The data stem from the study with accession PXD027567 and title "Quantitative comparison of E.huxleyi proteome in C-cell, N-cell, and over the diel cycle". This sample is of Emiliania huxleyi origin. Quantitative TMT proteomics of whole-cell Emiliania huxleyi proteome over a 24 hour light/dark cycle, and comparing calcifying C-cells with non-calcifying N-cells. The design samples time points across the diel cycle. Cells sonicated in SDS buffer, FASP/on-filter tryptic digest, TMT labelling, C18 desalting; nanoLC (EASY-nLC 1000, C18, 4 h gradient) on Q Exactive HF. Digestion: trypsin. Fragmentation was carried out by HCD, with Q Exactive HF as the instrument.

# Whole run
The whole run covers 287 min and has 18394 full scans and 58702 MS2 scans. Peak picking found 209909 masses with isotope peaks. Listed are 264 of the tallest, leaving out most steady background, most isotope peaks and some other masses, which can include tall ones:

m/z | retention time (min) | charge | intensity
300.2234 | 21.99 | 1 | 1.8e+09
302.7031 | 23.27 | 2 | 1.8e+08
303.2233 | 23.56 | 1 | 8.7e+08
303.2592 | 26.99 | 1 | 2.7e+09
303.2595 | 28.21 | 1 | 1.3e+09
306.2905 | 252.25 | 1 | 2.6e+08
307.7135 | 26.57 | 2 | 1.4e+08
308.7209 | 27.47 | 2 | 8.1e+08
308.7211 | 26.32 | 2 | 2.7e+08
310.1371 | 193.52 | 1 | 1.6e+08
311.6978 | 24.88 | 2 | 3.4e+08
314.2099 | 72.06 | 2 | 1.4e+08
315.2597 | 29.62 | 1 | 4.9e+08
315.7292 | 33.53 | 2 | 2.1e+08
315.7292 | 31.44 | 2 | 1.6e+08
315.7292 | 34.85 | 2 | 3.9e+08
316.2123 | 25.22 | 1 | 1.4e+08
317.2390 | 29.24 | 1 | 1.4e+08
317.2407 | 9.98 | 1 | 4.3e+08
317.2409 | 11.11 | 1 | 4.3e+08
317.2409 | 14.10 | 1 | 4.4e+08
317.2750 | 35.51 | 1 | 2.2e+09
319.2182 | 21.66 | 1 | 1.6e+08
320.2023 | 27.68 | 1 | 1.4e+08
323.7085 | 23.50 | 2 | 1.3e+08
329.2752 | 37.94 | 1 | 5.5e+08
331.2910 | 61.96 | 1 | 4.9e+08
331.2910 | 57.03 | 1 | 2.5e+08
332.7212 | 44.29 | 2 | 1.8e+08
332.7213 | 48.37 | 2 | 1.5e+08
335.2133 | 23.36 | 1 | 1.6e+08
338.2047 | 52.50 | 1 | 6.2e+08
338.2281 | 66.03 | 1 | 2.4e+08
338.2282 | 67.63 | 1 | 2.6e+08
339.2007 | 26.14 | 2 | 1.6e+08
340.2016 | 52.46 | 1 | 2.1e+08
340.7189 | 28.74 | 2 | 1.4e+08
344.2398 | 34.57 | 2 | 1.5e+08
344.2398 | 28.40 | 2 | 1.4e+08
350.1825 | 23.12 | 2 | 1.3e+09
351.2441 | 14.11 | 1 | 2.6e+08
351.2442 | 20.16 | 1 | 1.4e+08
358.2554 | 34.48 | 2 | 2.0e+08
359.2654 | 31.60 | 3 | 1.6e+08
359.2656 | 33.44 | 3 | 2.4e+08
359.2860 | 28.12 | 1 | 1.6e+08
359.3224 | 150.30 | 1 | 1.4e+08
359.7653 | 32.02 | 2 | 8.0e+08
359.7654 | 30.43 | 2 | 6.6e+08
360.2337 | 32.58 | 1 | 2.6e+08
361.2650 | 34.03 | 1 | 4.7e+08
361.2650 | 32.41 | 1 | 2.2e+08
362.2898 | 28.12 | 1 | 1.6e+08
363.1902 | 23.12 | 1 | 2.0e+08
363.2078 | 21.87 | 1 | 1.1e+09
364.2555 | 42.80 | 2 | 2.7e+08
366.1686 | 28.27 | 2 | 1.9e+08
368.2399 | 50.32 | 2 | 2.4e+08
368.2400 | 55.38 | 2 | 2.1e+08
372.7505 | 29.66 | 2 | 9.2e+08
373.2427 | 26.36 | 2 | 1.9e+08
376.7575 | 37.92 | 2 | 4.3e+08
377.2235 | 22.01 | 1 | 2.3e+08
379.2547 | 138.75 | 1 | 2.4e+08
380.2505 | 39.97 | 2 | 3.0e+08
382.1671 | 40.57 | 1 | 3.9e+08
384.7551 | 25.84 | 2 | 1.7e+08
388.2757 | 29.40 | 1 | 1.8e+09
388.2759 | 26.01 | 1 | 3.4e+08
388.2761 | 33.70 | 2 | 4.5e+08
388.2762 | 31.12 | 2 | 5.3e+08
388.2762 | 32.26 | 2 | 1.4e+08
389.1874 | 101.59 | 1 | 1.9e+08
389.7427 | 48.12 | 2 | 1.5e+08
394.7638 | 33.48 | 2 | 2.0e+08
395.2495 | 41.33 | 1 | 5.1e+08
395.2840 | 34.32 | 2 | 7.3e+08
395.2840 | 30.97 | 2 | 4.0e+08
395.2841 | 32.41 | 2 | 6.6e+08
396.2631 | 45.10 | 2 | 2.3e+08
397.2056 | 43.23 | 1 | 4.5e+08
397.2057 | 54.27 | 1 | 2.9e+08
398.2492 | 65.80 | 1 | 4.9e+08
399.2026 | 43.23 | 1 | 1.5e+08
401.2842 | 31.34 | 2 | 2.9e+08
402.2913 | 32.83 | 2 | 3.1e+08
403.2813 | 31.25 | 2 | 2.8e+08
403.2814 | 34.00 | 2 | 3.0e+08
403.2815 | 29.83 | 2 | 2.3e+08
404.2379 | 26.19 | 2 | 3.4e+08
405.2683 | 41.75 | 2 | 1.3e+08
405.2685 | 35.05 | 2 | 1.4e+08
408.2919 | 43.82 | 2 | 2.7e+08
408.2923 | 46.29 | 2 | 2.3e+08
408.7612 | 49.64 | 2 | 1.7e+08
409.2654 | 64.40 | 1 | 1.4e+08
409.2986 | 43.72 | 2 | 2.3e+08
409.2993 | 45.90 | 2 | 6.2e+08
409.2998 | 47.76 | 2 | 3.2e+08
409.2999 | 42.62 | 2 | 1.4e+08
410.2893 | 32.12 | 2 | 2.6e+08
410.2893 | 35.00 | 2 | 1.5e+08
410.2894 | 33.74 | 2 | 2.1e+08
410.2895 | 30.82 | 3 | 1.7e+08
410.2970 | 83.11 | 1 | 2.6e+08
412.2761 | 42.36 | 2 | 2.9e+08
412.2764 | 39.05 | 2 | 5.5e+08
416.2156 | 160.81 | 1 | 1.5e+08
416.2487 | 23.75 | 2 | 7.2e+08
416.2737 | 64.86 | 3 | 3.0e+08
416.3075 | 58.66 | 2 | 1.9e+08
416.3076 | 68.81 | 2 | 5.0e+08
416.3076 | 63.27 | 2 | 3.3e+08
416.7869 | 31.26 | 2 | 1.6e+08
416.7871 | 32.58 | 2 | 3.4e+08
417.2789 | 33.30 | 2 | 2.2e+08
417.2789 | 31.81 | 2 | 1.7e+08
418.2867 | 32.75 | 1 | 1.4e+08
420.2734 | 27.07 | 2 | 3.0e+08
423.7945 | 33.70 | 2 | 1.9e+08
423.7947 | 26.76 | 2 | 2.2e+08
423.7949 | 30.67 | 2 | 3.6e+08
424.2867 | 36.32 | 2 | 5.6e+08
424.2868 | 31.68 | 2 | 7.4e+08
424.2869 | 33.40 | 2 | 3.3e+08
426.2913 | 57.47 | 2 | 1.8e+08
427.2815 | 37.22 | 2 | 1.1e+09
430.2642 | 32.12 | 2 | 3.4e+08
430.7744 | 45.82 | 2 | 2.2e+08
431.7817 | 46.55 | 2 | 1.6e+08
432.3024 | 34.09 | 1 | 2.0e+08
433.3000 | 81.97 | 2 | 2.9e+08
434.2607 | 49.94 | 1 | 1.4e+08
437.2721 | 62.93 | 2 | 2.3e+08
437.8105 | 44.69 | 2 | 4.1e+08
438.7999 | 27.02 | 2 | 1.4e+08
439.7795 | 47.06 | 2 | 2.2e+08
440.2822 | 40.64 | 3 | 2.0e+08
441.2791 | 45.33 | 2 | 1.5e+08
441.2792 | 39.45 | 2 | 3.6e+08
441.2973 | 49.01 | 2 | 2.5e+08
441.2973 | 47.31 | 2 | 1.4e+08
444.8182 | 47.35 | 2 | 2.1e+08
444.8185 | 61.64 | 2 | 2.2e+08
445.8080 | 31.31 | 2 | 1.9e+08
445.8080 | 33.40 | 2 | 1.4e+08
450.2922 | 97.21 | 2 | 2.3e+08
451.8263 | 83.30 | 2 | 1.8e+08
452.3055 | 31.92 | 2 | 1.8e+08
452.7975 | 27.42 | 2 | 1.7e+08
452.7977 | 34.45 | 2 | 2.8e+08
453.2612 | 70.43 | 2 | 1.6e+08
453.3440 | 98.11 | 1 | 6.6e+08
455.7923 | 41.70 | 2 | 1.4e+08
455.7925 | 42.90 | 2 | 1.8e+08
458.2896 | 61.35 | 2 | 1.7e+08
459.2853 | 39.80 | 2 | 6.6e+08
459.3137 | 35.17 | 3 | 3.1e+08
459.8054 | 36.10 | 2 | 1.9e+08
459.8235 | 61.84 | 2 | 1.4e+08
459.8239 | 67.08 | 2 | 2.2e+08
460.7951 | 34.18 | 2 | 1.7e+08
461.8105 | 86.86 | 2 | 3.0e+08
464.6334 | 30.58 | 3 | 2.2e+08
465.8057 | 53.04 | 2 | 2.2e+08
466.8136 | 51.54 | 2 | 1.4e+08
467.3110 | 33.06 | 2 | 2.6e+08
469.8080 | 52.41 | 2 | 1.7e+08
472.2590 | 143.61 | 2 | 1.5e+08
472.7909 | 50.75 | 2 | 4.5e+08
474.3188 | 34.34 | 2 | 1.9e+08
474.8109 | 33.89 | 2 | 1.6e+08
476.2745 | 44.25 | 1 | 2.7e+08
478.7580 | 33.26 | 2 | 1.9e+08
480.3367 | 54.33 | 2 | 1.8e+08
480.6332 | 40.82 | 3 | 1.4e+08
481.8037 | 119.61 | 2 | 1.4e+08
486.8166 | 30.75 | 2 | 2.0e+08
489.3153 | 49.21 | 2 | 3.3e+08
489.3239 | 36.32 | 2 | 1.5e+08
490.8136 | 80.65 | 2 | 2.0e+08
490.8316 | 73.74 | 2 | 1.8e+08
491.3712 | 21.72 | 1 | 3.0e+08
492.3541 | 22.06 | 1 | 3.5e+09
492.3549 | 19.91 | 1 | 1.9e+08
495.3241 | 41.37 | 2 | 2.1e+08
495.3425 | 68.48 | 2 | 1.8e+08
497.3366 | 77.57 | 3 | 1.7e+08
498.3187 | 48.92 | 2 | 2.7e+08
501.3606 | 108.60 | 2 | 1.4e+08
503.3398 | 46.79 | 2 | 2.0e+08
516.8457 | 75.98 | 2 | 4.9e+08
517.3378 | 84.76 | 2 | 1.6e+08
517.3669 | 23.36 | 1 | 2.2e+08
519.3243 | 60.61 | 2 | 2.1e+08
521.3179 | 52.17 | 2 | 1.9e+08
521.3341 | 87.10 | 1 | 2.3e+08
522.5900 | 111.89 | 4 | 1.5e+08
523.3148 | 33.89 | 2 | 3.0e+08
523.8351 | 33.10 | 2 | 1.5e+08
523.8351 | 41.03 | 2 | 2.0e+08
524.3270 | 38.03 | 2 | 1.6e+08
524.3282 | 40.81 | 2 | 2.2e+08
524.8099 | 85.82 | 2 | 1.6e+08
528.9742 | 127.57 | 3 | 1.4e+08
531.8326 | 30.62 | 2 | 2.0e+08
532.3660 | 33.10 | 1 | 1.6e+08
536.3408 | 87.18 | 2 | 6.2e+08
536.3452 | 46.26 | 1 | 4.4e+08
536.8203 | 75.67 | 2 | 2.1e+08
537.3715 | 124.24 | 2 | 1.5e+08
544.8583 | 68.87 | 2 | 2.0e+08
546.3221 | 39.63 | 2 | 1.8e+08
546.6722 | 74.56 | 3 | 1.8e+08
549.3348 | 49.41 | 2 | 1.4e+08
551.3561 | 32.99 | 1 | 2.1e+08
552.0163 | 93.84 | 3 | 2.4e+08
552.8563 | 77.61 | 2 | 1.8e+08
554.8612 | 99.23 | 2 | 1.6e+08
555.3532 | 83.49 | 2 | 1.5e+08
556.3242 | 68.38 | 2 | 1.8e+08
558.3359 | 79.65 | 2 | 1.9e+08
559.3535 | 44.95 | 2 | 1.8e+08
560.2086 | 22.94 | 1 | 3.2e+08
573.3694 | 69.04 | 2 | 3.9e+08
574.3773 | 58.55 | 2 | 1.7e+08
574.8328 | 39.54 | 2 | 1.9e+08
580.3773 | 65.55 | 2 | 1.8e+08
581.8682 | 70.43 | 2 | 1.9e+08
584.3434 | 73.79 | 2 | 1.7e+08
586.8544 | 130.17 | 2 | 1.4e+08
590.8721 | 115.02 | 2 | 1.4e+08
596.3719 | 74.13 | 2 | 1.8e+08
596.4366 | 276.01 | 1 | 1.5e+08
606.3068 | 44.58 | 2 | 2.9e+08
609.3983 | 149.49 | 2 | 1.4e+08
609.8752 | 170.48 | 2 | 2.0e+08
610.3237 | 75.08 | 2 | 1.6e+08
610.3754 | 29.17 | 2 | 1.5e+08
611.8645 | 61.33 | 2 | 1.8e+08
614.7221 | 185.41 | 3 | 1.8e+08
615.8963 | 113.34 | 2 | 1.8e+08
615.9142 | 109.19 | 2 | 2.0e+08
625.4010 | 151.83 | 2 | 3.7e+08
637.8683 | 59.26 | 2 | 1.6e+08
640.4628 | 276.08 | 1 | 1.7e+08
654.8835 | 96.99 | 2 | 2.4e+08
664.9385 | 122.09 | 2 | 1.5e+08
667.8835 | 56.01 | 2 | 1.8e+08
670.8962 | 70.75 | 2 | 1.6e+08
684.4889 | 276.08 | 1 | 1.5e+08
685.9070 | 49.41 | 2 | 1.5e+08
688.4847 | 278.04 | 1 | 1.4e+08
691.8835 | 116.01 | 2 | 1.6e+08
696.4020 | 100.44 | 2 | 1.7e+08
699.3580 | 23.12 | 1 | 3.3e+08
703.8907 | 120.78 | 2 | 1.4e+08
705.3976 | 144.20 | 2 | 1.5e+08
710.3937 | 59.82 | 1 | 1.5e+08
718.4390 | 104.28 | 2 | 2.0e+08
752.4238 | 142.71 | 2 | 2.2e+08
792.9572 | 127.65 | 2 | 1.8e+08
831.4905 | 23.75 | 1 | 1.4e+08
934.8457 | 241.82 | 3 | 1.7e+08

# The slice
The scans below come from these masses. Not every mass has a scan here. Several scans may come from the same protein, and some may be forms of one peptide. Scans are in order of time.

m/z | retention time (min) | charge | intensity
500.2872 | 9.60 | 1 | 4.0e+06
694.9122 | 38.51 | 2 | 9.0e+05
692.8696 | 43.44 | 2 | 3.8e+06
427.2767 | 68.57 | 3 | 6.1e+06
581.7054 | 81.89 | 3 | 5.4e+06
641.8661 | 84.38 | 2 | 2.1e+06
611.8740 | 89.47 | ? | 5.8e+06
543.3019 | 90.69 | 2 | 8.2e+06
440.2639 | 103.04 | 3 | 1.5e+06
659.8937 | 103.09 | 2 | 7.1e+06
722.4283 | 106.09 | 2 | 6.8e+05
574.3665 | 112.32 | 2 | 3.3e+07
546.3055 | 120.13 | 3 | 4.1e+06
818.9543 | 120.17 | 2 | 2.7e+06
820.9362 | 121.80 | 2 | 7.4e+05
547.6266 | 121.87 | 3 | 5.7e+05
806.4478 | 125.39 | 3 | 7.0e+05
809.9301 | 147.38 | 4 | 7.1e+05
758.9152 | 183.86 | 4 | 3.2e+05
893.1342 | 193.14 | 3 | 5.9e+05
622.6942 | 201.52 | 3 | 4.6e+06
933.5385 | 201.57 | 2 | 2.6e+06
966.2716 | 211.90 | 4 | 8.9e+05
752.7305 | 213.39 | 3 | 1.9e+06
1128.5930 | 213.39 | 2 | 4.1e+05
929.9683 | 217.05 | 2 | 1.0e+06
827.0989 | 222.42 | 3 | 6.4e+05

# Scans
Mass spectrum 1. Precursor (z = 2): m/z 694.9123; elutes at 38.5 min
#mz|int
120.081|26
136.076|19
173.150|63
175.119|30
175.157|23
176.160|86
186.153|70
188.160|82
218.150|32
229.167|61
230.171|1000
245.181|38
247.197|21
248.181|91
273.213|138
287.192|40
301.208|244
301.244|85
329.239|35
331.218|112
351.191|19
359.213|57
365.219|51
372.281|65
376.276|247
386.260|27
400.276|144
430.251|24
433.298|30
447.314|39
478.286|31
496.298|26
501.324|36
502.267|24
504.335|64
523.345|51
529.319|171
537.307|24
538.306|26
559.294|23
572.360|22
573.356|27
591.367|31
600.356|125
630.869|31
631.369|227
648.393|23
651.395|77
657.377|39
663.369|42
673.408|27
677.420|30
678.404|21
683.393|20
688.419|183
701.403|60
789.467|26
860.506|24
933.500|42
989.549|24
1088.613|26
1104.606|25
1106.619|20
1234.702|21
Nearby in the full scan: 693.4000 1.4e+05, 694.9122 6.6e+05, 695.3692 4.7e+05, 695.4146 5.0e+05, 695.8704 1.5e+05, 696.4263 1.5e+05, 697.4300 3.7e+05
Peak assignments: 230.171 (whole tag), 273.213 (a1), 301.208 (b1), 372.281 (a2), 376.276 (y1), 400.276 (b2), 447.314 (y2), 501.324 (a3), 504.335 (y3), 529.319 (b3), 572.360 (a4), 573.356 (y4-H2O), 591.367 (y4), 600.356 (b4), 673.408 (a5), 683.393 (b5-H2O), 688.419 (y5), 701.403 (b5), 789.467 (y6), 860.506 (y7), 989.549 (y8), 1088.613 (y9)
Suggested sequence: (tmt)-AVEATPSGAK(tmt) 99%
Protein: Thioredoxin reductase SEP1 (SEP1, B9A1H3)

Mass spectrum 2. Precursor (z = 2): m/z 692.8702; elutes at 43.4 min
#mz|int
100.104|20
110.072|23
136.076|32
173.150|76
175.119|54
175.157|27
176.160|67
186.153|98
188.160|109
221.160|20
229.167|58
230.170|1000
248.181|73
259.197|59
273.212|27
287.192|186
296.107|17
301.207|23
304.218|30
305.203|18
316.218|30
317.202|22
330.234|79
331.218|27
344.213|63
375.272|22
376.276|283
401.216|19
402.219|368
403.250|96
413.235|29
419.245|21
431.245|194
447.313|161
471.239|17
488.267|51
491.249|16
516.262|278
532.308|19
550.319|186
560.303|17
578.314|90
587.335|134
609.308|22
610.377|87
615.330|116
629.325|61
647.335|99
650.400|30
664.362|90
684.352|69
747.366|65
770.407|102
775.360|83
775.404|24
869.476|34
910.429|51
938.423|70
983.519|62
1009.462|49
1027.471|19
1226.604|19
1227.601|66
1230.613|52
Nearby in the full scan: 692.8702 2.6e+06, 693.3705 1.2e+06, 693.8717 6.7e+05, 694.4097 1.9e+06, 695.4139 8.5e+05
Peak assignments: 136.076 (imm Y), 230.170 (whole tag), 259.197 (a1), 287.192 (b1), 376.276 (y1), 402.219 (b2), 447.313 (y2), 488.267 (a3), 516.262 (b3), 587.335 (a4), 610.377 (y3), 615.330 (b4), 684.352 (p-NH3++), 747.366 (a5), 770.407 (y4), 775.360 (b5), 869.476 (y5), 910.429 (a6), 938.423 (b6), 983.519 (y6), 1009.462 (b7)
Suggested sequence: (tmt)-GDNVC(cam)YAK(tmt) 99%
Protein: Thioredoxin reductase SEP1 (SEP1, B9A1H3)

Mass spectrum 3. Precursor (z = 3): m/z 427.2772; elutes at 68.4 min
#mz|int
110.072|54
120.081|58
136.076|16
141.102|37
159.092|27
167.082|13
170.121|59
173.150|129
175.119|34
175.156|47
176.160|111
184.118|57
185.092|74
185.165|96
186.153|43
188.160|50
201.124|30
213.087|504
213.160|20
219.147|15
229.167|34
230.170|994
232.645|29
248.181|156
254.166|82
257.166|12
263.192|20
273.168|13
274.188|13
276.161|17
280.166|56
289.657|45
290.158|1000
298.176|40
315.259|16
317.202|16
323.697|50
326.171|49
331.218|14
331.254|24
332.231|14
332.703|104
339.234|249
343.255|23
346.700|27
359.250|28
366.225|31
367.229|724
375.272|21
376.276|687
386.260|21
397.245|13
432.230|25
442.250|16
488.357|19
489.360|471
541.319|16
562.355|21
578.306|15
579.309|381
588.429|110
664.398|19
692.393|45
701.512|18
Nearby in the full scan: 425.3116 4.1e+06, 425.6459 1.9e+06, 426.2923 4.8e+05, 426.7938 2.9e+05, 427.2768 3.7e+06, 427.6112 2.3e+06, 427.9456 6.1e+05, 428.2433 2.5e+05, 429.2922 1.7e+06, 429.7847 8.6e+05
Peak assignments: 110.072 (imm H), 184.118 (b1++), 185.092 (internal-PD-CO), 185.165 (internal-IV-CO), 213.087 (internal-PD), 213.160 (internal-IV), 230.170 (whole tag), 232.645 (b2++), 290.158 (b3++), 326.171 (internal-PDI), 339.234 (a1), 346.700 (b4++), 359.250 (y1-NH3), 367.229 (b1), 376.276 (y1), 489.360 (y2), 579.309 (b3), 588.429 (y3), 664.398 (a4), 692.393 (b4), 701.512 (y4)
Suggested sequence: (tmt)-HPDIVIK(tmt) 99%
Protein: Inosine/uridine-preferring nucleoside hydrolase domain-containing protein (EMIHUDRAFT_354643, R1CNC9)

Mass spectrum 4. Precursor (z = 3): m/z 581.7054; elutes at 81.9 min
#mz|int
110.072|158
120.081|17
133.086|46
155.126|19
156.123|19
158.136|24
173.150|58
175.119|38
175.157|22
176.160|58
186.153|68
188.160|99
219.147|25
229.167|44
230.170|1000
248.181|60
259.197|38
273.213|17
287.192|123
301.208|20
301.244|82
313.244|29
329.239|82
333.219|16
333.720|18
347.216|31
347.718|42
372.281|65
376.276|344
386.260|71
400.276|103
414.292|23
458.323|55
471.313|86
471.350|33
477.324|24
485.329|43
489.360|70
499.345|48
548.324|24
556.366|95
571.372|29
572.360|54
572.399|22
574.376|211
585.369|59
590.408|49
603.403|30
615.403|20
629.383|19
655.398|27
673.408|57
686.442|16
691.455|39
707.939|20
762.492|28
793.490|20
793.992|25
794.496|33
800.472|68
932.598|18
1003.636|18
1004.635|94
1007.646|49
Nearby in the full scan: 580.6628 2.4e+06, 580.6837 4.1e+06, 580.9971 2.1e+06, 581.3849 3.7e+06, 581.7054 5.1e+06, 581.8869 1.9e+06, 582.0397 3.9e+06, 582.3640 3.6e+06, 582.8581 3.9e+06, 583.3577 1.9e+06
Peak assignments: 230.170 (whole tag), 301.244 (a1), 329.239 (b1), 376.276 (y1), 386.260 (b2), 471.350 (a3), 477.324 (y2), 499.345 (b3), 556.366 (y3-H2O), 574.376 (y3), 585.369 (b7++), 615.403 (internal-GLSK(tmt)), 707.939 (y9++), 800.472 (y5)
Suggested sequence: (tmt)-VGLSK(tmt)PEPTK(tmt) 95%
Protein: Inosine/uridine-preferring nucleoside hydrolase domain-containing protein (EMIHUDRAFT_354643, R1CNC9)

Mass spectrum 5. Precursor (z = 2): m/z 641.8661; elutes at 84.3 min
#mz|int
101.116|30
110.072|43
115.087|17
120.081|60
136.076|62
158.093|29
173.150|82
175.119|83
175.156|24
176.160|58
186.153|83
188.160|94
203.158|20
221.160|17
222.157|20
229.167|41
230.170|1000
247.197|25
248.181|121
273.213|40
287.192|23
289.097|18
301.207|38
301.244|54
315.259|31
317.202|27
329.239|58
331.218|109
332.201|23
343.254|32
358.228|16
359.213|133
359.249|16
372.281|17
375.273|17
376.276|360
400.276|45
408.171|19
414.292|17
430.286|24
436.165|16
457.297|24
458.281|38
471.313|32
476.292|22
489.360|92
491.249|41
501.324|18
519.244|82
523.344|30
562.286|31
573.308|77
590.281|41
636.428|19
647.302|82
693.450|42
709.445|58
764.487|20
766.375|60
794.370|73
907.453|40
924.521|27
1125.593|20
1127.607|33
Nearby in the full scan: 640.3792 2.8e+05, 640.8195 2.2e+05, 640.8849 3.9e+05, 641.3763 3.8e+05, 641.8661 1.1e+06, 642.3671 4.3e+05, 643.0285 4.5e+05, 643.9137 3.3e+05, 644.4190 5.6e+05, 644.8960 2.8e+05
Peak assignments: 120.081 (imm F), 230.170 (whole tag), 289.097 (internal-C(cam)AG), 331.218 (a1), 359.213 (b1), 359.249 (y1-NH3), 376.276 (y1), 436.165 (internal-C(cam)AGF), 489.360 (y2), 491.249 (a2), 519.244 (b2), 562.286 (a3), 590.281 (b3), 636.428 (y3), 647.302 (b4), 693.450 (y4), 764.487 (y5), 766.375 (a5), 794.370 (b5), 907.453 (b6), 924.521 (y6)
Suggested sequence: (tmt)-EC(cam)AGFIK(tmt) 99%
Protein: Thioredoxin reductase SEP1 (SEP1, B9A1H3)

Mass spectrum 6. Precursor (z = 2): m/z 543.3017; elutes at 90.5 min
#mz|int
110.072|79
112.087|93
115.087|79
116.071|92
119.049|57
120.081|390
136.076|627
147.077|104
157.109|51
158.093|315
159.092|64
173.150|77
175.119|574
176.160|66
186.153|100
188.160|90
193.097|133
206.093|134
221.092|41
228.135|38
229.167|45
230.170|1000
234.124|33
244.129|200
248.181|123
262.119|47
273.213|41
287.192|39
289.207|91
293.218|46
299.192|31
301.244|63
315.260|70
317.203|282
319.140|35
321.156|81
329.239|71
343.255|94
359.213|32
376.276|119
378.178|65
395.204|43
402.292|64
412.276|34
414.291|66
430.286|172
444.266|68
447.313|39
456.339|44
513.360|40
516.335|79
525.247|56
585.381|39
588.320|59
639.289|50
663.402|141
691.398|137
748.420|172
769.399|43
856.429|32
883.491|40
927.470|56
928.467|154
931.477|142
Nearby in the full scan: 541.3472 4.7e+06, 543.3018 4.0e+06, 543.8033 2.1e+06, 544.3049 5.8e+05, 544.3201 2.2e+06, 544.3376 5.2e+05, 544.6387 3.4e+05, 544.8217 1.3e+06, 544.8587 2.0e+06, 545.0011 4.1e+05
Peak assignments: 112.087 (imm R-NH3), 120.081 (imm F), 136.076 (imm Y), 157.109 (y1-H2O), 158.093 (y1-NH3), 175.119 (y1), 193.097 (internal-GY-CO), 221.092 (internal-GY), 228.135 (internal-LN), 230.170 (whole tag), 234.124 (internal-NF-CO), 262.119 (internal-NF), 289.207 (a1), 317.203 (b1), 319.140 (internal-NFG), 321.156 (y2-NH3), 378.178 (y3-NH3), 395.204 (y3), 402.292 (a2), 412.276 (b2-H2O), 430.286 (b2), 516.335 (a3), 525.247 (y4-NH3), 639.289 (y5-NH3), 663.402 (a4), 691.398 (b4), 748.420 (b5), 769.399 (y6)
Suggested sequence: (tmt)-SLNFGYR 90%
Protein: Thioredoxin reductase SEP1 (SEP1, B9A1H3)

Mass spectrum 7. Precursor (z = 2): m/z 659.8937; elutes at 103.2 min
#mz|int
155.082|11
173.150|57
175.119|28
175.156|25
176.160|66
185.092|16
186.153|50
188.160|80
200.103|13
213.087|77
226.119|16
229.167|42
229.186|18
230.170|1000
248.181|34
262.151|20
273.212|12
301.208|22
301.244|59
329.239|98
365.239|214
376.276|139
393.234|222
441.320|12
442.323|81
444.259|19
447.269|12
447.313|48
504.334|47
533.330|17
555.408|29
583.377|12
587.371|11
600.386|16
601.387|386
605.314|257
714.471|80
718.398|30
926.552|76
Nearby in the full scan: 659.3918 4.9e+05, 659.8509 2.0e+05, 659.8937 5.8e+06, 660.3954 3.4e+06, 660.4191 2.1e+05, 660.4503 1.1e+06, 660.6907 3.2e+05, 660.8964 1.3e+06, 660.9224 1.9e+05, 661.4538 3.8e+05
Peak assignments: 155.082 (internal-PG), 185.092 (internal-PD-CO), 213.087 (internal-PD), 226.119 (internal-PGA), 230.170 (whole tag), 365.239 (a1), 376.276 (y1), 393.234 (b1), 447.313 (y2), 504.334 (y3), 583.377 (y4-H2O), 601.387 (y4), 605.314 (b3), 714.471 (y5), 718.398 (b4), 926.552 (y7)
Suggested sequence: (tmt)-YPDIPGAK(tmt) 99%
Protein: Thioredoxin reductase SEP1 (SEP1, B9A1H3)

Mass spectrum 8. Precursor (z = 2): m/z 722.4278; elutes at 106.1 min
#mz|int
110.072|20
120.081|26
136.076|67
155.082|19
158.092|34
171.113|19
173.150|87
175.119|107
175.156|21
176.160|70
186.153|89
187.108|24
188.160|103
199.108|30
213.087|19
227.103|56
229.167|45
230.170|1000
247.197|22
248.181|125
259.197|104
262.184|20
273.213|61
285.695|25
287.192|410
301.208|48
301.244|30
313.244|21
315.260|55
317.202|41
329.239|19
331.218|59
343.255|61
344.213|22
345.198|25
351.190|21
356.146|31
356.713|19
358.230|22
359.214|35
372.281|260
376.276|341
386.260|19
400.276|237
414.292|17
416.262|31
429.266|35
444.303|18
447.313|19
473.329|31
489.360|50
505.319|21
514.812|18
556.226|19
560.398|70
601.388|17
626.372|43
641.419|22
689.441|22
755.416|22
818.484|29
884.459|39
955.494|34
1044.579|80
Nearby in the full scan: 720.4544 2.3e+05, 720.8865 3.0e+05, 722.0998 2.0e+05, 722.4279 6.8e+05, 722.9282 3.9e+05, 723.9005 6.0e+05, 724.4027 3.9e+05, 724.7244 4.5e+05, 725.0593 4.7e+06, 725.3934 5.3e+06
Peak assignments: 230.170 (whole tag), 259.197 (a1), 287.192 (b1), 356.146 (internal-PEE), 372.281 (a2), 376.276 (y1), 400.276 (b2), 489.360 (y2), 556.226 (internal-PEEEA), 560.398 (y3), 626.372 (b4), 689.441 (y4), 755.416 (b5), 818.484 (y5), 884.459 (b6), 955.494 (b7), 1044.579 (y7)
Suggested sequence: (tmt)-GLPEEEAIK(tmt) 99%
Protein: Thioredoxin reductase SEP1 (SEP1, B9A1H3)

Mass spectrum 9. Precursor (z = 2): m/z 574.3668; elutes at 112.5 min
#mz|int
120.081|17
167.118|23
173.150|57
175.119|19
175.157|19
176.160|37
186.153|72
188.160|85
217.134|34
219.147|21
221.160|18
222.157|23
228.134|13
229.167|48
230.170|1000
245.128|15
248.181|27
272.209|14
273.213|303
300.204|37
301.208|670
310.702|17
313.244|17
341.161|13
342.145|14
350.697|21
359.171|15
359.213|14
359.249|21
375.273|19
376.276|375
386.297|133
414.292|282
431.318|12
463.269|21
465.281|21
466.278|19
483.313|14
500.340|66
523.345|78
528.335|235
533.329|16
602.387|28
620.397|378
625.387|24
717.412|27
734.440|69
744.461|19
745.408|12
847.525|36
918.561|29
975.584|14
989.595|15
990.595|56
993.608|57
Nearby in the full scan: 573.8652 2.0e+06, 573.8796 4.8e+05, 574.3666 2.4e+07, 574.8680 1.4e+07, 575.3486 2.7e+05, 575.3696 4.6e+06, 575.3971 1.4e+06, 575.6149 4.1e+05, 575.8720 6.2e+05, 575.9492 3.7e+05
Peak assignments: none made
Suggested sequence: unidentified

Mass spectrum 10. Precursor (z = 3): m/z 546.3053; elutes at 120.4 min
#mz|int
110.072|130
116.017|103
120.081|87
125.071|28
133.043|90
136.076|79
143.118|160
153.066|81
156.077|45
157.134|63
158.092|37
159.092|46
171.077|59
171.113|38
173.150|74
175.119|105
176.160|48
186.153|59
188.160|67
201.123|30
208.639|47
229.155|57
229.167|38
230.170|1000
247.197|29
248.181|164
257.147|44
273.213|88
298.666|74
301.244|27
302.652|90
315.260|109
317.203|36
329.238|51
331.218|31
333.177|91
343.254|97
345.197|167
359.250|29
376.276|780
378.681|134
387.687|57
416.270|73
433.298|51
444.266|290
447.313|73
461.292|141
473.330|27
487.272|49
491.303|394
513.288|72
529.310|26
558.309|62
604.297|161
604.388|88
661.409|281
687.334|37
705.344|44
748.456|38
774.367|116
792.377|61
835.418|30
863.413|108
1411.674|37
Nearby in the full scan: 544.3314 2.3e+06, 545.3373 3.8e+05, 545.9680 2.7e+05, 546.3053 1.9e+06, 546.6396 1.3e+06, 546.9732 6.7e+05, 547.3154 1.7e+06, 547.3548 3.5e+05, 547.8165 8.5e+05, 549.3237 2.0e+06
Peak assignments: 133.043 (imm C(cam)), 230.170 (whole tag), 317.203 (a1), 345.197 (b1), 359.250 (y1-NH3), 376.276 (y1), 416.270 (a2), 444.266 (b2), 491.303 (y2), 604.297 (b3), 604.388 (y3), 661.409 (y4), 687.334 (b4-H2O), 705.344 (b4), 774.367 (b5-H2O), 792.377 (b5), 835.418 (a6), 863.413 (b6)
Suggested sequence: (tmt)-DVC(cam)TSAIGIDK(tmt) 99%
Protein: Thioredoxin reductase SEP1 (SEP1, B9A1H3)

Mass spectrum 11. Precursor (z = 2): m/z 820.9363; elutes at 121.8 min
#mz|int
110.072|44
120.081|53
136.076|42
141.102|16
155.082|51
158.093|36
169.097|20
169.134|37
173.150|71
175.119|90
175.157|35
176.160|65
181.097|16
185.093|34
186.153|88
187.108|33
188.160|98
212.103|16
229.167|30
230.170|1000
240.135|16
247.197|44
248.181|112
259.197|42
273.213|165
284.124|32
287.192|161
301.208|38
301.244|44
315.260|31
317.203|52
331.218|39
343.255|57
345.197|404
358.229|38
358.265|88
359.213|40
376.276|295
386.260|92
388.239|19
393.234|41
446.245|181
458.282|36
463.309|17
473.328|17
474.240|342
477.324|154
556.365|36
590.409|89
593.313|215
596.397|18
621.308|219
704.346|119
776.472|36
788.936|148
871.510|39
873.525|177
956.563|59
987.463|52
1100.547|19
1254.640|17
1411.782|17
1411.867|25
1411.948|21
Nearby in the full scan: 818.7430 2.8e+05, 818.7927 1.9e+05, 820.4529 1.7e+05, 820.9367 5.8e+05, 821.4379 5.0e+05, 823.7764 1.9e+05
Peak assignments: 120.081 (imm F), 230.170 (whole tag), 284.124 (internal-PGE), 317.203 (a1), 345.197 (b1), 358.265 (y1-H2O), 376.276 (y1), 446.245 (a2), 474.240 (b2), 477.324 (y2), 590.409 (y3), 593.313 (a3), 621.308 (b3), 704.346 (b4-CH4SO), 776.472 (y5), 788.936 (p-CH4SO++), 873.525 (y6), 956.563 (y7-CH4SO), 987.463 (b7-CH4SO), 1100.547 (b8-CH4SO)
Suggested sequence: (tmt)-DEFM(ox)PGELTK(tmt) 99%
Protein: Inosine/uridine-preferring nucleoside hydrolase domain-containing protein (EMIHUDRAFT_354643, R1CNC9)

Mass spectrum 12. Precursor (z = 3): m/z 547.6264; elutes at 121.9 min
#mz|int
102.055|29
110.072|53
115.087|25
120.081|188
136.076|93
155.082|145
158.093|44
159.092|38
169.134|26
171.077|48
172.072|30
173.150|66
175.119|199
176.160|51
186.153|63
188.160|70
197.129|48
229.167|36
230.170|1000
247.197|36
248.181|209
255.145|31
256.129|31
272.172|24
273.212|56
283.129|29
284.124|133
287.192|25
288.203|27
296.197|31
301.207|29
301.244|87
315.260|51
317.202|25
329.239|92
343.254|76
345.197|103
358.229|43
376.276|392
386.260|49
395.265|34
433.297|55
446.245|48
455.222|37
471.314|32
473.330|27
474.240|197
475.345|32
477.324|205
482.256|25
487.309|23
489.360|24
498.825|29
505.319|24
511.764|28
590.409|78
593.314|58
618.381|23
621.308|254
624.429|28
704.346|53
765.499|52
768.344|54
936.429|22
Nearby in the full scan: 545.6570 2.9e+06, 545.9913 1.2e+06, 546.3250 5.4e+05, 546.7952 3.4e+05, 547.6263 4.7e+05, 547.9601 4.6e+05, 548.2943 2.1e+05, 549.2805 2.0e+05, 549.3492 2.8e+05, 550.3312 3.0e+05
The same neutral mass as scan 11, at another charge and at about the same time. The peaks in common include scan 11's b1, b2, b3, y1, y2 and y3.
Peak assignments: 102.055 (imm E), 120.081 (imm F), 230.170 (whole tag), 284.124 (internal-PGE), 287.192 (y3-NH3++), 317.202 (a1), 345.197 (b1), 376.276 (y1), 446.245 (a2), 474.240 (b2), 477.324 (y2), 590.409 (y3), 593.314 (a3), 621.308 (b3), 704.346 (b4-CH4SO), 768.344 (b4)
Suggested sequence: (tmt)-DEFM(ox)PGELTK(tmt) 99%
Protein: Inosine/uridine-preferring nucleoside hydrolase domain-containing protein (EMIHUDRAFT_354643, R1CNC9)

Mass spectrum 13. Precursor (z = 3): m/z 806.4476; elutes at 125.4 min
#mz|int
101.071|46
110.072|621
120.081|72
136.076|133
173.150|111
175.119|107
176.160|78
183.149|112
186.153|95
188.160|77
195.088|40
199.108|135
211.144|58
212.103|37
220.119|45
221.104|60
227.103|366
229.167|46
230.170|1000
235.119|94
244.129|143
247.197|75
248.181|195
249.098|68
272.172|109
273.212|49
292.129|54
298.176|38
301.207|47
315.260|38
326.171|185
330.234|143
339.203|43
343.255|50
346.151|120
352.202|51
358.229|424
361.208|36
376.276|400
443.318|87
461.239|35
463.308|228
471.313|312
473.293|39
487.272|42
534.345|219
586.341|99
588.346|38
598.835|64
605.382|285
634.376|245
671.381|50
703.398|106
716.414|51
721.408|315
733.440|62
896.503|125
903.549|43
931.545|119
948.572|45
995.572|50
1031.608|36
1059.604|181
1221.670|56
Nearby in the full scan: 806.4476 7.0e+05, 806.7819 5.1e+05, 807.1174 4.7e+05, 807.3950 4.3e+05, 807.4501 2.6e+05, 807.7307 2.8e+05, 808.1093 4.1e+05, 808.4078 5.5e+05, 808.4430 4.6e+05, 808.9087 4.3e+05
Peak assignments: 101.071 (imm Q), 110.072 (imm H), 136.076 (imm Y), 183.149 (internal-PI-CO), 199.108 (internal-PE-CO), 211.144 (internal-PI), 227.103 (internal-PE), 230.170 (whole tag), 235.119 (internal-HP), 292.129 (internal-YQ), 298.176 (internal-SPI), 326.171 (internal-PEV), 330.234 (a1), 339.203 (internal-PIQ), 358.229 (b1), 376.276 (y1), 443.318 (a2), 461.239 (internal-IYSP), 463.308 (y2), 471.313 (b2), 534.345 (y3), 598.835 (b8++), 605.382 (y4), 634.376 (b3), 703.398 (b4-H2O), 716.414 (y5-NH3), 721.408 (b4), 733.440 (y5), 896.503 (y6), 903.549 (a6), 931.545 (b6), 995.572 (y7), 1031.608 (a7), 1059.604 (b7), 1221.670 (y9)
Suggested sequence: (tmt)-QIYSPIQHPEVYQAASK(tmt) 99%
Protein: Inosine/uridine-preferring nucleoside hydrolase domain-containing protein (EMIHUDRAFT_354643, R1CNC9)

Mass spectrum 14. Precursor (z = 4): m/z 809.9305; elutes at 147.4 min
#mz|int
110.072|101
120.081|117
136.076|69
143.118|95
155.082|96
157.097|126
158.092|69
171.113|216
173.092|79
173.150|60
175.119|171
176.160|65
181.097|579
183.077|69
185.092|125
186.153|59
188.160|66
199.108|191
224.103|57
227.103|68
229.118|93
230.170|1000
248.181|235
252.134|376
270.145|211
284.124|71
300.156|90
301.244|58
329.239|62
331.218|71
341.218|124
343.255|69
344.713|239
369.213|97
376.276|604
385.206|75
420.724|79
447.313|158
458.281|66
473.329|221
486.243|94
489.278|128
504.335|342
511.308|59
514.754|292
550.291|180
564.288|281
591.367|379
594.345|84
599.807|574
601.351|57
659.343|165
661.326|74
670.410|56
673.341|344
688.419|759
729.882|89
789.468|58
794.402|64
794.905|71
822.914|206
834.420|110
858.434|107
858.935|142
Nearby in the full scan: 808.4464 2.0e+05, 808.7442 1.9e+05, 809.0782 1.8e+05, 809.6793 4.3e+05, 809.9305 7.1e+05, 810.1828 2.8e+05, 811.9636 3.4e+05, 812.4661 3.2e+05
Peak assignments: 110.072 (imm H), 120.081 (imm F), 136.076 (imm Y), 230.170 (whole tag), 252.134 (internal-PTA-H2O), 270.145 (internal-PTA), 300.156 (internal-IEG), 331.218 (b1), 344.713 (y5++), 369.213 (internal-AVPT), 376.276 (y1), 447.313 (y2), 504.335 (y3), 591.367 (y4), 670.410 (y5-H2O), 688.419 (y5), 789.468 (y6), 834.420 (b5-CH4SO)
Suggested sequence: (tmt)-TYM(ox)QEHGVAFIEGAVPTAVEATPSGAK(tmt) selected as M+1 80% / something unlisted 20%
Protein: Thioredoxin reductase SEP1 (SEP1, B9A1H3), if the peptide is right

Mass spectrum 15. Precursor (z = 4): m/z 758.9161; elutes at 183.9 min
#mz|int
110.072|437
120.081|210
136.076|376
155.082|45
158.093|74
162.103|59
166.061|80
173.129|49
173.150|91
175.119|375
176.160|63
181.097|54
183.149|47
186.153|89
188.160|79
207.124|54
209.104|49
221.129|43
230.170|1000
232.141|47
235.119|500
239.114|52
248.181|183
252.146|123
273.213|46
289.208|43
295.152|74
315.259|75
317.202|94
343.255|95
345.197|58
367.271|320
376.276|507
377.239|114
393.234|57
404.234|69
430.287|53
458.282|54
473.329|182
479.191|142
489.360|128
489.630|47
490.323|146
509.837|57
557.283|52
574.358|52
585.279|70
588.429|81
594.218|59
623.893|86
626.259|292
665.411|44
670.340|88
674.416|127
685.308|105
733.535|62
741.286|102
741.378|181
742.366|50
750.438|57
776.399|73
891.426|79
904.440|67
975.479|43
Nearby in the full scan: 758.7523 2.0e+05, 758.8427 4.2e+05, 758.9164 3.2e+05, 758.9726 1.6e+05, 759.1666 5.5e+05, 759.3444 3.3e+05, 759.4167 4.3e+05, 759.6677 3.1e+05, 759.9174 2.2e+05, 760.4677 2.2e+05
Peak assignments: 110.072 (imm H), 120.081 (imm F), 136.076 (imm Y), 230.170 (whole tag), 367.271 (y2++), 376.276 (y1), 393.234 (b1), 509.837 (y5++), 574.358 (y6++), 623.893 (y7++), 665.411 (y8-H2O++), 670.340 (b3), 674.416 (y8++), 733.535 (y2), 741.378 (b4), 904.440 (b5), 975.479 (b6)
Suggested sequence: (tmt)-YYNAYATFLDPHTVEAVDK(tmt)K(tmt) 99%
Protein: Thioredoxin reductase SEP1 (SEP1, B9A1H3)

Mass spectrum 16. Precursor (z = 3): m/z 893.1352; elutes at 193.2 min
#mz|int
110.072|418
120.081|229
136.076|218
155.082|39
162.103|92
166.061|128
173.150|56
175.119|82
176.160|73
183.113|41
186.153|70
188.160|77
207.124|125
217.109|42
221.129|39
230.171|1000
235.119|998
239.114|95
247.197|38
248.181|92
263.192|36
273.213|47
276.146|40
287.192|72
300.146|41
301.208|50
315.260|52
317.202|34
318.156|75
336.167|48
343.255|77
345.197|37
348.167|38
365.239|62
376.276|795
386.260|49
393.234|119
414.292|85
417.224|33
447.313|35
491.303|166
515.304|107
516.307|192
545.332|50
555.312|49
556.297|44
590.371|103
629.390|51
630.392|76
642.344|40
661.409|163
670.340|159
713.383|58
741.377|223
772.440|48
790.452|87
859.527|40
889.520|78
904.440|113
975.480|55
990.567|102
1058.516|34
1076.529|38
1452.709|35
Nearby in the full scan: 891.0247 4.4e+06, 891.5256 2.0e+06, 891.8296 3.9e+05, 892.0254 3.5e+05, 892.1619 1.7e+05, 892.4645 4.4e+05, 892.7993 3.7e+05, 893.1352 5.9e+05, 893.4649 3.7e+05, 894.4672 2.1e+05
Peak assignments: 110.072 (imm H), 120.081 (imm F), 136.076 (imm Y), 207.124 (internal-PH-CO), 230.171 (whole tag), 235.119 (internal-PH), 239.114 (internal-HT), 318.156 (internal-PHT-H2O), 336.167 (internal-PHT), 365.239 (a1), 376.276 (y1), 393.234 (b1), 491.303 (y2), 555.312 (y8-H2O++), 556.297 (b2), 590.371 (y3), 642.344 (a3), 661.409 (y4), 670.340 (b3), 713.383 (a4), 741.377 (b4), 772.440 (y5-H2O), 790.452 (y5), 889.520 (y6), 904.440 (b5), 975.480 (b6), 990.567 (y7), 1058.516 (b7-H2O), 1076.529 (b7)
Suggested sequence: (tmt)-YYNAYATFLDPHTVEAVDK(tmt) selected as M+2 99%
Protein: Thioredoxin reductase SEP1 (SEP1, B9A1H3)

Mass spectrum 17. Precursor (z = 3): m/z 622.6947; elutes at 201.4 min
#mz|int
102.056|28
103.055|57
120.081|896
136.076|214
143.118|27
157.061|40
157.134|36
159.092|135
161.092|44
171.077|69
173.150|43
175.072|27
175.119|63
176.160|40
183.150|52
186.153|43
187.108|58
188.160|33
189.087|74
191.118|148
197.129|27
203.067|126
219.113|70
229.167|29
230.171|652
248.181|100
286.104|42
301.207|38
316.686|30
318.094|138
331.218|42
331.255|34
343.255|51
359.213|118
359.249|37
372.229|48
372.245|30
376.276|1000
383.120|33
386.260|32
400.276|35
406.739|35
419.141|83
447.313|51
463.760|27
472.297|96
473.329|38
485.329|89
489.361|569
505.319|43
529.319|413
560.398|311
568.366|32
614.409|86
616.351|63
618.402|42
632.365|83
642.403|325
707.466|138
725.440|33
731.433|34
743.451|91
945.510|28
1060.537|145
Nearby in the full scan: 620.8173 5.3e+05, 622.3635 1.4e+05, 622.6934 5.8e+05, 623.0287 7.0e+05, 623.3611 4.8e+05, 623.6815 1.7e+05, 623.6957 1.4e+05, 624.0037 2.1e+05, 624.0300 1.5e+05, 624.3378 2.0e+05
Peak assignments: 102.056 (imm E), 120.081 (imm F), 161.092 (internal-TS-CO), 171.077 (internal-TS-H2O), 175.072 (internal-SD-CO), 189.087 (internal-TS), 191.118 (internal-FA-CO), 203.067 (internal-SD), 219.113 (internal-FA), 230.171 (whole tag), 318.094 (internal-SDD), 331.218 (a1), 359.213 (b1), 359.249 (y1-NH3), 376.276 (y1), 419.141 (internal-TSDD), 472.297 (b2), 489.361 (y2), 529.319 (b3), 560.398 (y3), 614.409 (a4), 642.403 (b4), 707.466 (y4), 725.440 (b5-H2O), 743.451 (b5), 945.510 (b7), 1060.537 (b8)
Suggested sequence: (tmt)-ELGITSDDVFALK(tmt) 99%
Protein: Thioredoxin reductase SEP1 (SEP1, B9A1H3)

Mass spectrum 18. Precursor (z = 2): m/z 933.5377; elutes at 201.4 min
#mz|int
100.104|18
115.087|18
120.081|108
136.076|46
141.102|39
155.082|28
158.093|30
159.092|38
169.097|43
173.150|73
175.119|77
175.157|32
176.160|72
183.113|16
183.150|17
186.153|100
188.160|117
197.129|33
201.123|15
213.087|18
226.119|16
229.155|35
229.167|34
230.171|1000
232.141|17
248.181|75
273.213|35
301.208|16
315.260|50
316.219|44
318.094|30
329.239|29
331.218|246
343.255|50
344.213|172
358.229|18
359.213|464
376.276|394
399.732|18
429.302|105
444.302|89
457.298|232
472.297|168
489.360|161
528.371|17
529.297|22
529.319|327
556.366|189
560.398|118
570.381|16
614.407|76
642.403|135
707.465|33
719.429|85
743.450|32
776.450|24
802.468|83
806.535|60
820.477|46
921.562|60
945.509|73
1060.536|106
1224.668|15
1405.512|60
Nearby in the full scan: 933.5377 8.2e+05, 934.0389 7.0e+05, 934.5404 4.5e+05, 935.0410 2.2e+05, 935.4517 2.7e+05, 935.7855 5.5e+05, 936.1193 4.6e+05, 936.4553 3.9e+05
Same neutral mass as scan 17, in a different charge state and at about the same time. Recurring here: that scan's b4, b5, b7, b8, y1, y2, y3 and y4.
Peak assignments: 120.081 (imm F), 230.171 (whole tag), 318.094 (internal-SDD), 331.218 (a1), 359.213 (b1), 376.276 (y1), 444.302 (a2), 472.297 (b2), 489.360 (y2), 529.319 (b3), 560.398 (y3), 614.407 (a4), 642.403 (b4), 707.465 (y4), 743.450 (b5), 806.535 (y5), 921.562 (y6), 945.509 (b7), 1060.536 (b8), 1224.668 (y9)
Suggested sequence: (tmt)-ELGITSDDVFALK(tmt) 99%
Protein: Thioredoxin reductase SEP1 (SEP1, B9A1H3)

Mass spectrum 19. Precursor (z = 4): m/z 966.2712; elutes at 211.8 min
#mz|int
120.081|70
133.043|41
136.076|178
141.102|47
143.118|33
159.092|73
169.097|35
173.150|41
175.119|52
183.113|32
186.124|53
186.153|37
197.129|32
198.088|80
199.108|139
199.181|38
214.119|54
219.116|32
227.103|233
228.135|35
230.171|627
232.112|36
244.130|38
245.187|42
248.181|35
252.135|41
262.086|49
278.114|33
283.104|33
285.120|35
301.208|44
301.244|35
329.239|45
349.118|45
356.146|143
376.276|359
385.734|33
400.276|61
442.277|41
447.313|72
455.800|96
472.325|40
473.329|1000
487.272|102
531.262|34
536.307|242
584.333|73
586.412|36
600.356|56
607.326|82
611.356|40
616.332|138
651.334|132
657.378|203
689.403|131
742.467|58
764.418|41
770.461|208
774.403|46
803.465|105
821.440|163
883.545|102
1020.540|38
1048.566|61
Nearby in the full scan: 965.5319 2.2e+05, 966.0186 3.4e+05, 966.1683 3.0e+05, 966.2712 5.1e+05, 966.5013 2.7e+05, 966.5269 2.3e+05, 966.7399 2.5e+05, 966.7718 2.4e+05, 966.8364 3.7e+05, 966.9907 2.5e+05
Peak assignments: 120.081 (imm F), 133.043 (imm C(cam)), 159.092 (imm W), 228.135 (internal-GLG), 230.171 (whole tag), 252.135 (internal-PPG), 301.244 (a1), 329.239 (b1), 376.276 (y1), 400.276 (b2), 473.329 (y2), 586.412 (y3), 689.403 (b8++), 774.403 (b5), 803.465 (y5), 1020.540 (b7)
Suggested sequence: (tmt)-VAVC(cam)DFVK(tmt)PSPPGTTWGLGGTC(cam)VNVGC(cam)IPK(tmt) selected as M+1 90%
Protein: Thioredoxin reductase SEP1 (SEP1, B9A1H3)

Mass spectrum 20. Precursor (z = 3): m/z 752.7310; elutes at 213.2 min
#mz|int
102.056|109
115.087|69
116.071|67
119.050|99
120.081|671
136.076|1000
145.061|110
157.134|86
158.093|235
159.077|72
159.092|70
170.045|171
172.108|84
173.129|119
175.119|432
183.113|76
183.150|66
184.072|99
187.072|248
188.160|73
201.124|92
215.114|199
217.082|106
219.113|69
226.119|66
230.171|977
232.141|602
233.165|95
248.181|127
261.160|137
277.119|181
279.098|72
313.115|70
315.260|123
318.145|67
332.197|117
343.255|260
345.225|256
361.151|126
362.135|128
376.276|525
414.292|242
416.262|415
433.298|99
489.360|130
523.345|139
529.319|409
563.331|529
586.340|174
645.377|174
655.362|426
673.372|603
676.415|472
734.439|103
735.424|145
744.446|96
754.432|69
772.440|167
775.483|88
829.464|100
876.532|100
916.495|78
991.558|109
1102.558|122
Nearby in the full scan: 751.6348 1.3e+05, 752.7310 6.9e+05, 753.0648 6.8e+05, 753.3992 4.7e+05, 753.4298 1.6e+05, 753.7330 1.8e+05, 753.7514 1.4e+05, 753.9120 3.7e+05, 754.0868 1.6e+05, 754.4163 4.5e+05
Peak assignments: 102.056 (imm E), 120.081 (imm F), 136.076 (imm Y), 145.061 (internal-GS), 158.093 (y1-NH3), 159.077 (internal-AD-CO), 173.129 (internal-TV-CO), 175.119 (y1), 183.113 (internal-TV-H2O), 187.072 (internal-AD), 201.124 (internal-TV), 215.114 (y2-NH3), 217.082 (internal-DT), 219.113 (internal-FA), 230.171 (whole tag), 232.141 (y2), 233.165 (internal-LF-CO), 261.160 (internal-LF), 279.098 (internal-YD), 315.260 (a1), 332.197 (internal-LFA), 343.255 (b1), 345.225 (y3), 414.292 (b2), 416.262 (y4), 529.319 (b3), 563.331 (y5), 586.340 (b4), 645.377 (a5), 655.362 (b5-H2O), 673.372 (b5), 676.415 (y6), 744.446 (a6), 754.432 (b6-H2O), 772.440 (b6), 775.483 (y7), 829.464 (b7), 876.532 (y8), 916.495 (b8), 991.558 (y9), 1102.558 (b10)
Suggested sequence: (tmt)-LADGSVGSGEYDTVLFAIGR 99%
Protein: Thioredoxin reductase SEP1 (SEP1, B9A1H3)

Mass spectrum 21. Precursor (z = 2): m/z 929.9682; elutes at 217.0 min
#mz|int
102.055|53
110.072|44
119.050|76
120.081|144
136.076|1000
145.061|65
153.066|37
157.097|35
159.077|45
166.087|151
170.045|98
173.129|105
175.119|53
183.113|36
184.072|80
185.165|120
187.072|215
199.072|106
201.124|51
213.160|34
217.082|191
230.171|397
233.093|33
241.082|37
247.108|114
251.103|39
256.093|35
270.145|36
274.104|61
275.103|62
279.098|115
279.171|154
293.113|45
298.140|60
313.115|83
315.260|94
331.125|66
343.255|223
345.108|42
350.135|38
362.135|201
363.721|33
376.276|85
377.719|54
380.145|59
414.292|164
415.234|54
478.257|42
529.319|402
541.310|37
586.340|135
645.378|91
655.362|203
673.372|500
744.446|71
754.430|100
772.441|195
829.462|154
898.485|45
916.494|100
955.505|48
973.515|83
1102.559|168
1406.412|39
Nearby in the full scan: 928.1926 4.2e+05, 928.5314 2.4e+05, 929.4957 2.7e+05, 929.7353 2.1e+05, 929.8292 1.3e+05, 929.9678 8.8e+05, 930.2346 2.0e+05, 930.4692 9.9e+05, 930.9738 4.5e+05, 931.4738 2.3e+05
Relative to scan 20, this peptide measures about 397.25 Da lighter. The peaks in common include scan 20's b2, b3, b4, b5, b6, b7, b8 and b10. Moved by the same mass: scan 20's y5 to 166.087 (y1 here), y6 to 279.171 (y2 here).
Peak assignments: 102.055 (imm E), 120.081 (imm F), 136.076 (imm Y), 145.061 (internal-GS), 157.097 (internal-VG), 159.077 (internal-AD-CO), 166.087 (y1), 173.129 (internal-TV-CO), 183.113 (internal-TV-H2O), 185.165 (internal-VL-CO), 187.072 (internal-AD), 199.072 (internal-DT-H2O), 201.124 (internal-TV), 213.160 (internal-VL), 217.082 (internal-DT), 230.171 (whole tag), 251.103 (internal-YD-CO), 256.093 (internal-SGE-H2O), 274.104 (internal-SGE), 275.103 (internal-EY-H2O), 279.098 (internal-YD), 279.171 (y2), 293.113 (internal-EY), 315.260 (a1), 331.125 (internal-ADGS), 343.255 (b1), 350.135 (internal-GEY), 362.135 (internal-YDT-H2O), 380.145 (internal-YDT), 414.292 (b2), 529.319 (b3), 586.340 (b4), 645.378 (a5), 655.362 (b5-H2O), 673.372 (b5), 744.446 (a6), 754.430 (b6-H2O), 772.441 (b6), 829.462 (b7), 898.485 (b8-H2O), 916.494 (b8), 955.505 (b9-H2O), 973.515 (b9), 1102.559 (b10)
Suggested sequence: (tmt)-LADGSVGSGEYDTVLF 99%
Protein: Thioredoxin reductase SEP1 (SEP1, B9A1H3)

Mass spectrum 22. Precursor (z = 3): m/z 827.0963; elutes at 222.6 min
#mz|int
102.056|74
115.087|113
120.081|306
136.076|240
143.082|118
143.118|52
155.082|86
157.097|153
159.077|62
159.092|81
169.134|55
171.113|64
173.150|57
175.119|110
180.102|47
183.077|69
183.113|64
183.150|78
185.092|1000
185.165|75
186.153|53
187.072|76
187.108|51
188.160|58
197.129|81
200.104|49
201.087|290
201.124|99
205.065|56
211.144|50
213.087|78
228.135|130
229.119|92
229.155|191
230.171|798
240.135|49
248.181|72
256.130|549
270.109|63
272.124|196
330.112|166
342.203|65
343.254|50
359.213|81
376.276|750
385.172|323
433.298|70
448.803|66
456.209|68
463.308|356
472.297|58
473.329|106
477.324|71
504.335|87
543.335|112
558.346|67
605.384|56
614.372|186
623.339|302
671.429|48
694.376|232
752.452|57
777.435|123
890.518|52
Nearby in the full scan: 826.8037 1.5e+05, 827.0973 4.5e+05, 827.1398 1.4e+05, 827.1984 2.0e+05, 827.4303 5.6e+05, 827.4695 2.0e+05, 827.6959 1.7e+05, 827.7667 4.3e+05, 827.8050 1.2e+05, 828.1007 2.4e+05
Peak assignments: 102.056 (imm E), 115.087 (internal-AA-CO), 136.076 (imm Y), 143.082 (internal-AA), 143.118 (internal-IG-CO), 157.097 (a2), 171.113 (internal-IG), 183.077 (internal-AE-H2O), 185.092 (b2), 200.104 (internal-AQ), 201.087 (internal-AE), 201.124 (internal-DL-CO), 228.135 (a3), 229.119 (internal-DL), 230.171 (whole tag), 256.130 (b3), 272.124 (internal-AAE), 342.203 (internal-DLL), 376.276 (y1), 385.172 (b4), 456.209 (b5), 463.308 (y2), 623.339 (y3), 694.376 (y4)
Suggested sequence: (ac)-AAAEAQYDLLVIGGGSGGLAC(cam)SK(tmt) 90%
Protein: Thioredoxin reductase SEP1 (SEP1, B9A1H3)

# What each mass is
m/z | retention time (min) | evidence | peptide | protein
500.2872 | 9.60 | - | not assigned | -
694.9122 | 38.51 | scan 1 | (tmt)-AVEATPSGAK(tmt) | SEP1
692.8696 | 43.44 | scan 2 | (tmt)-GDNVC(cam)YAK(tmt) | SEP1
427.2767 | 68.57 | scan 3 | (tmt)-HPDIVIK(tmt) | Inosine/uridine-preferring nucleoside hydrolase domain-containing protein (R1CNC9)
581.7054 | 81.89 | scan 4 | (tmt)-VGLSK(tmt)PEPTK(tmt) | Inosine/uridine-preferring nucleoside hydrolase domain-containing protein (R1CNC9)
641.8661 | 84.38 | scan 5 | (tmt)-EC(cam)AGFIK(tmt) | SEP1
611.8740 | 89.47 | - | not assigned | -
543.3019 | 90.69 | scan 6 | (tmt)-SLNFGYR | SEP1
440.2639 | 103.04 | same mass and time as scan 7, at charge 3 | (tmt)-YPDIPGAK(tmt) | SEP1
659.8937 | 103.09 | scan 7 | (tmt)-YPDIPGAK(tmt) | SEP1
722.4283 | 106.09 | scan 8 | (tmt)-GLPEEEAIK(tmt) | SEP1
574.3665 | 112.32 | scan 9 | not assigned | -
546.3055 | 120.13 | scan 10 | (tmt)-DVC(cam)TSAIGIDK(tmt) | SEP1
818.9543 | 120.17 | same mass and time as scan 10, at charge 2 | (tmt)-DVC(cam)TSAIGIDK(tmt) | SEP1
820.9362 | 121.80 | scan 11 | (tmt)-DEFM(ox)PGELTK(tmt) | Inosine/uridine-preferring nucleoside hydrolase domain-containing protein (R1CNC9)
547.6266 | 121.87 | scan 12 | (tmt)-DEFM(ox)PGELTK(tmt) | Inosine/uridine-preferring nucleoside hydrolase domain-containing protein (R1CNC9)
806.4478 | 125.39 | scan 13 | (tmt)-QIYSPIQHPEVYQAASK(tmt) | Inosine/uridine-preferring nucleoside hydrolase domain-containing protein (R1CNC9)
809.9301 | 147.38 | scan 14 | (tmt)-TYM(ox)QEHGVAFIEGAVPTAVEATPSGAK(tmt) selected as M+1 (uncertain) | SEP1, if the peptide is right
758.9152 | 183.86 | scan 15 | (tmt)-YYNAYATFLDPHTVEAVDK(tmt)K(tmt) | SEP1
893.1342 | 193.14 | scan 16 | (tmt)-YYNAYATFLDPHTVEAVDK(tmt) selected as M+2 | SEP1
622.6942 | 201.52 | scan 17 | (tmt)-ELGITSDDVFALK(tmt) | SEP1
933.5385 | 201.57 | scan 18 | (tmt)-ELGITSDDVFALK(tmt) | SEP1
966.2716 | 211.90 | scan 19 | (tmt)-VAVC(cam)DFVK(tmt)PSPPGTTWGLGGTC(cam)VNVGC(cam)IPK(tmt) selected as M+1 | SEP1
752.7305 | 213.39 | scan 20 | (tmt)-LADGSVGSGEYDTVLFAIGR | SEP1
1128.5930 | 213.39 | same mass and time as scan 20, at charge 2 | (tmt)-LADGSVGSGEYDTVLFAIGR | SEP1
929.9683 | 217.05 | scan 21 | (tmt)-LADGSVGSGEYDTVLF | SEP1
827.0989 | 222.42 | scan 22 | (ac)-AAAEAQYDLLVIGGGSGGLAC(cam)SK(tmt) | SEP1

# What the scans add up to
- Scans 1, 2, 5, 6, 7, 8, 10, 15, 16, 17, 18, 19, 20, 21 and 22: 14 peptides of Thioredoxin reductase SEP1 (SEP1, B9A1H3). These scans cover residues 2-24, 33-62, 105-111, 121-140, 161-181, 198-204, 249-258, 264-294, 380-388 and 413-420 of its 495 residues. Scan 14 may belong here too.
- Scans 3, 4, 11, 12 and 13: 4 peptides of Inosine/uridine-preferring nucleoside hydrolase domain-containing protein (EMIHUDRAFT_354643, R1CNC9). These scans cover residues 119-128, 262-278, 330-336 and 462-471 of its 503 residues.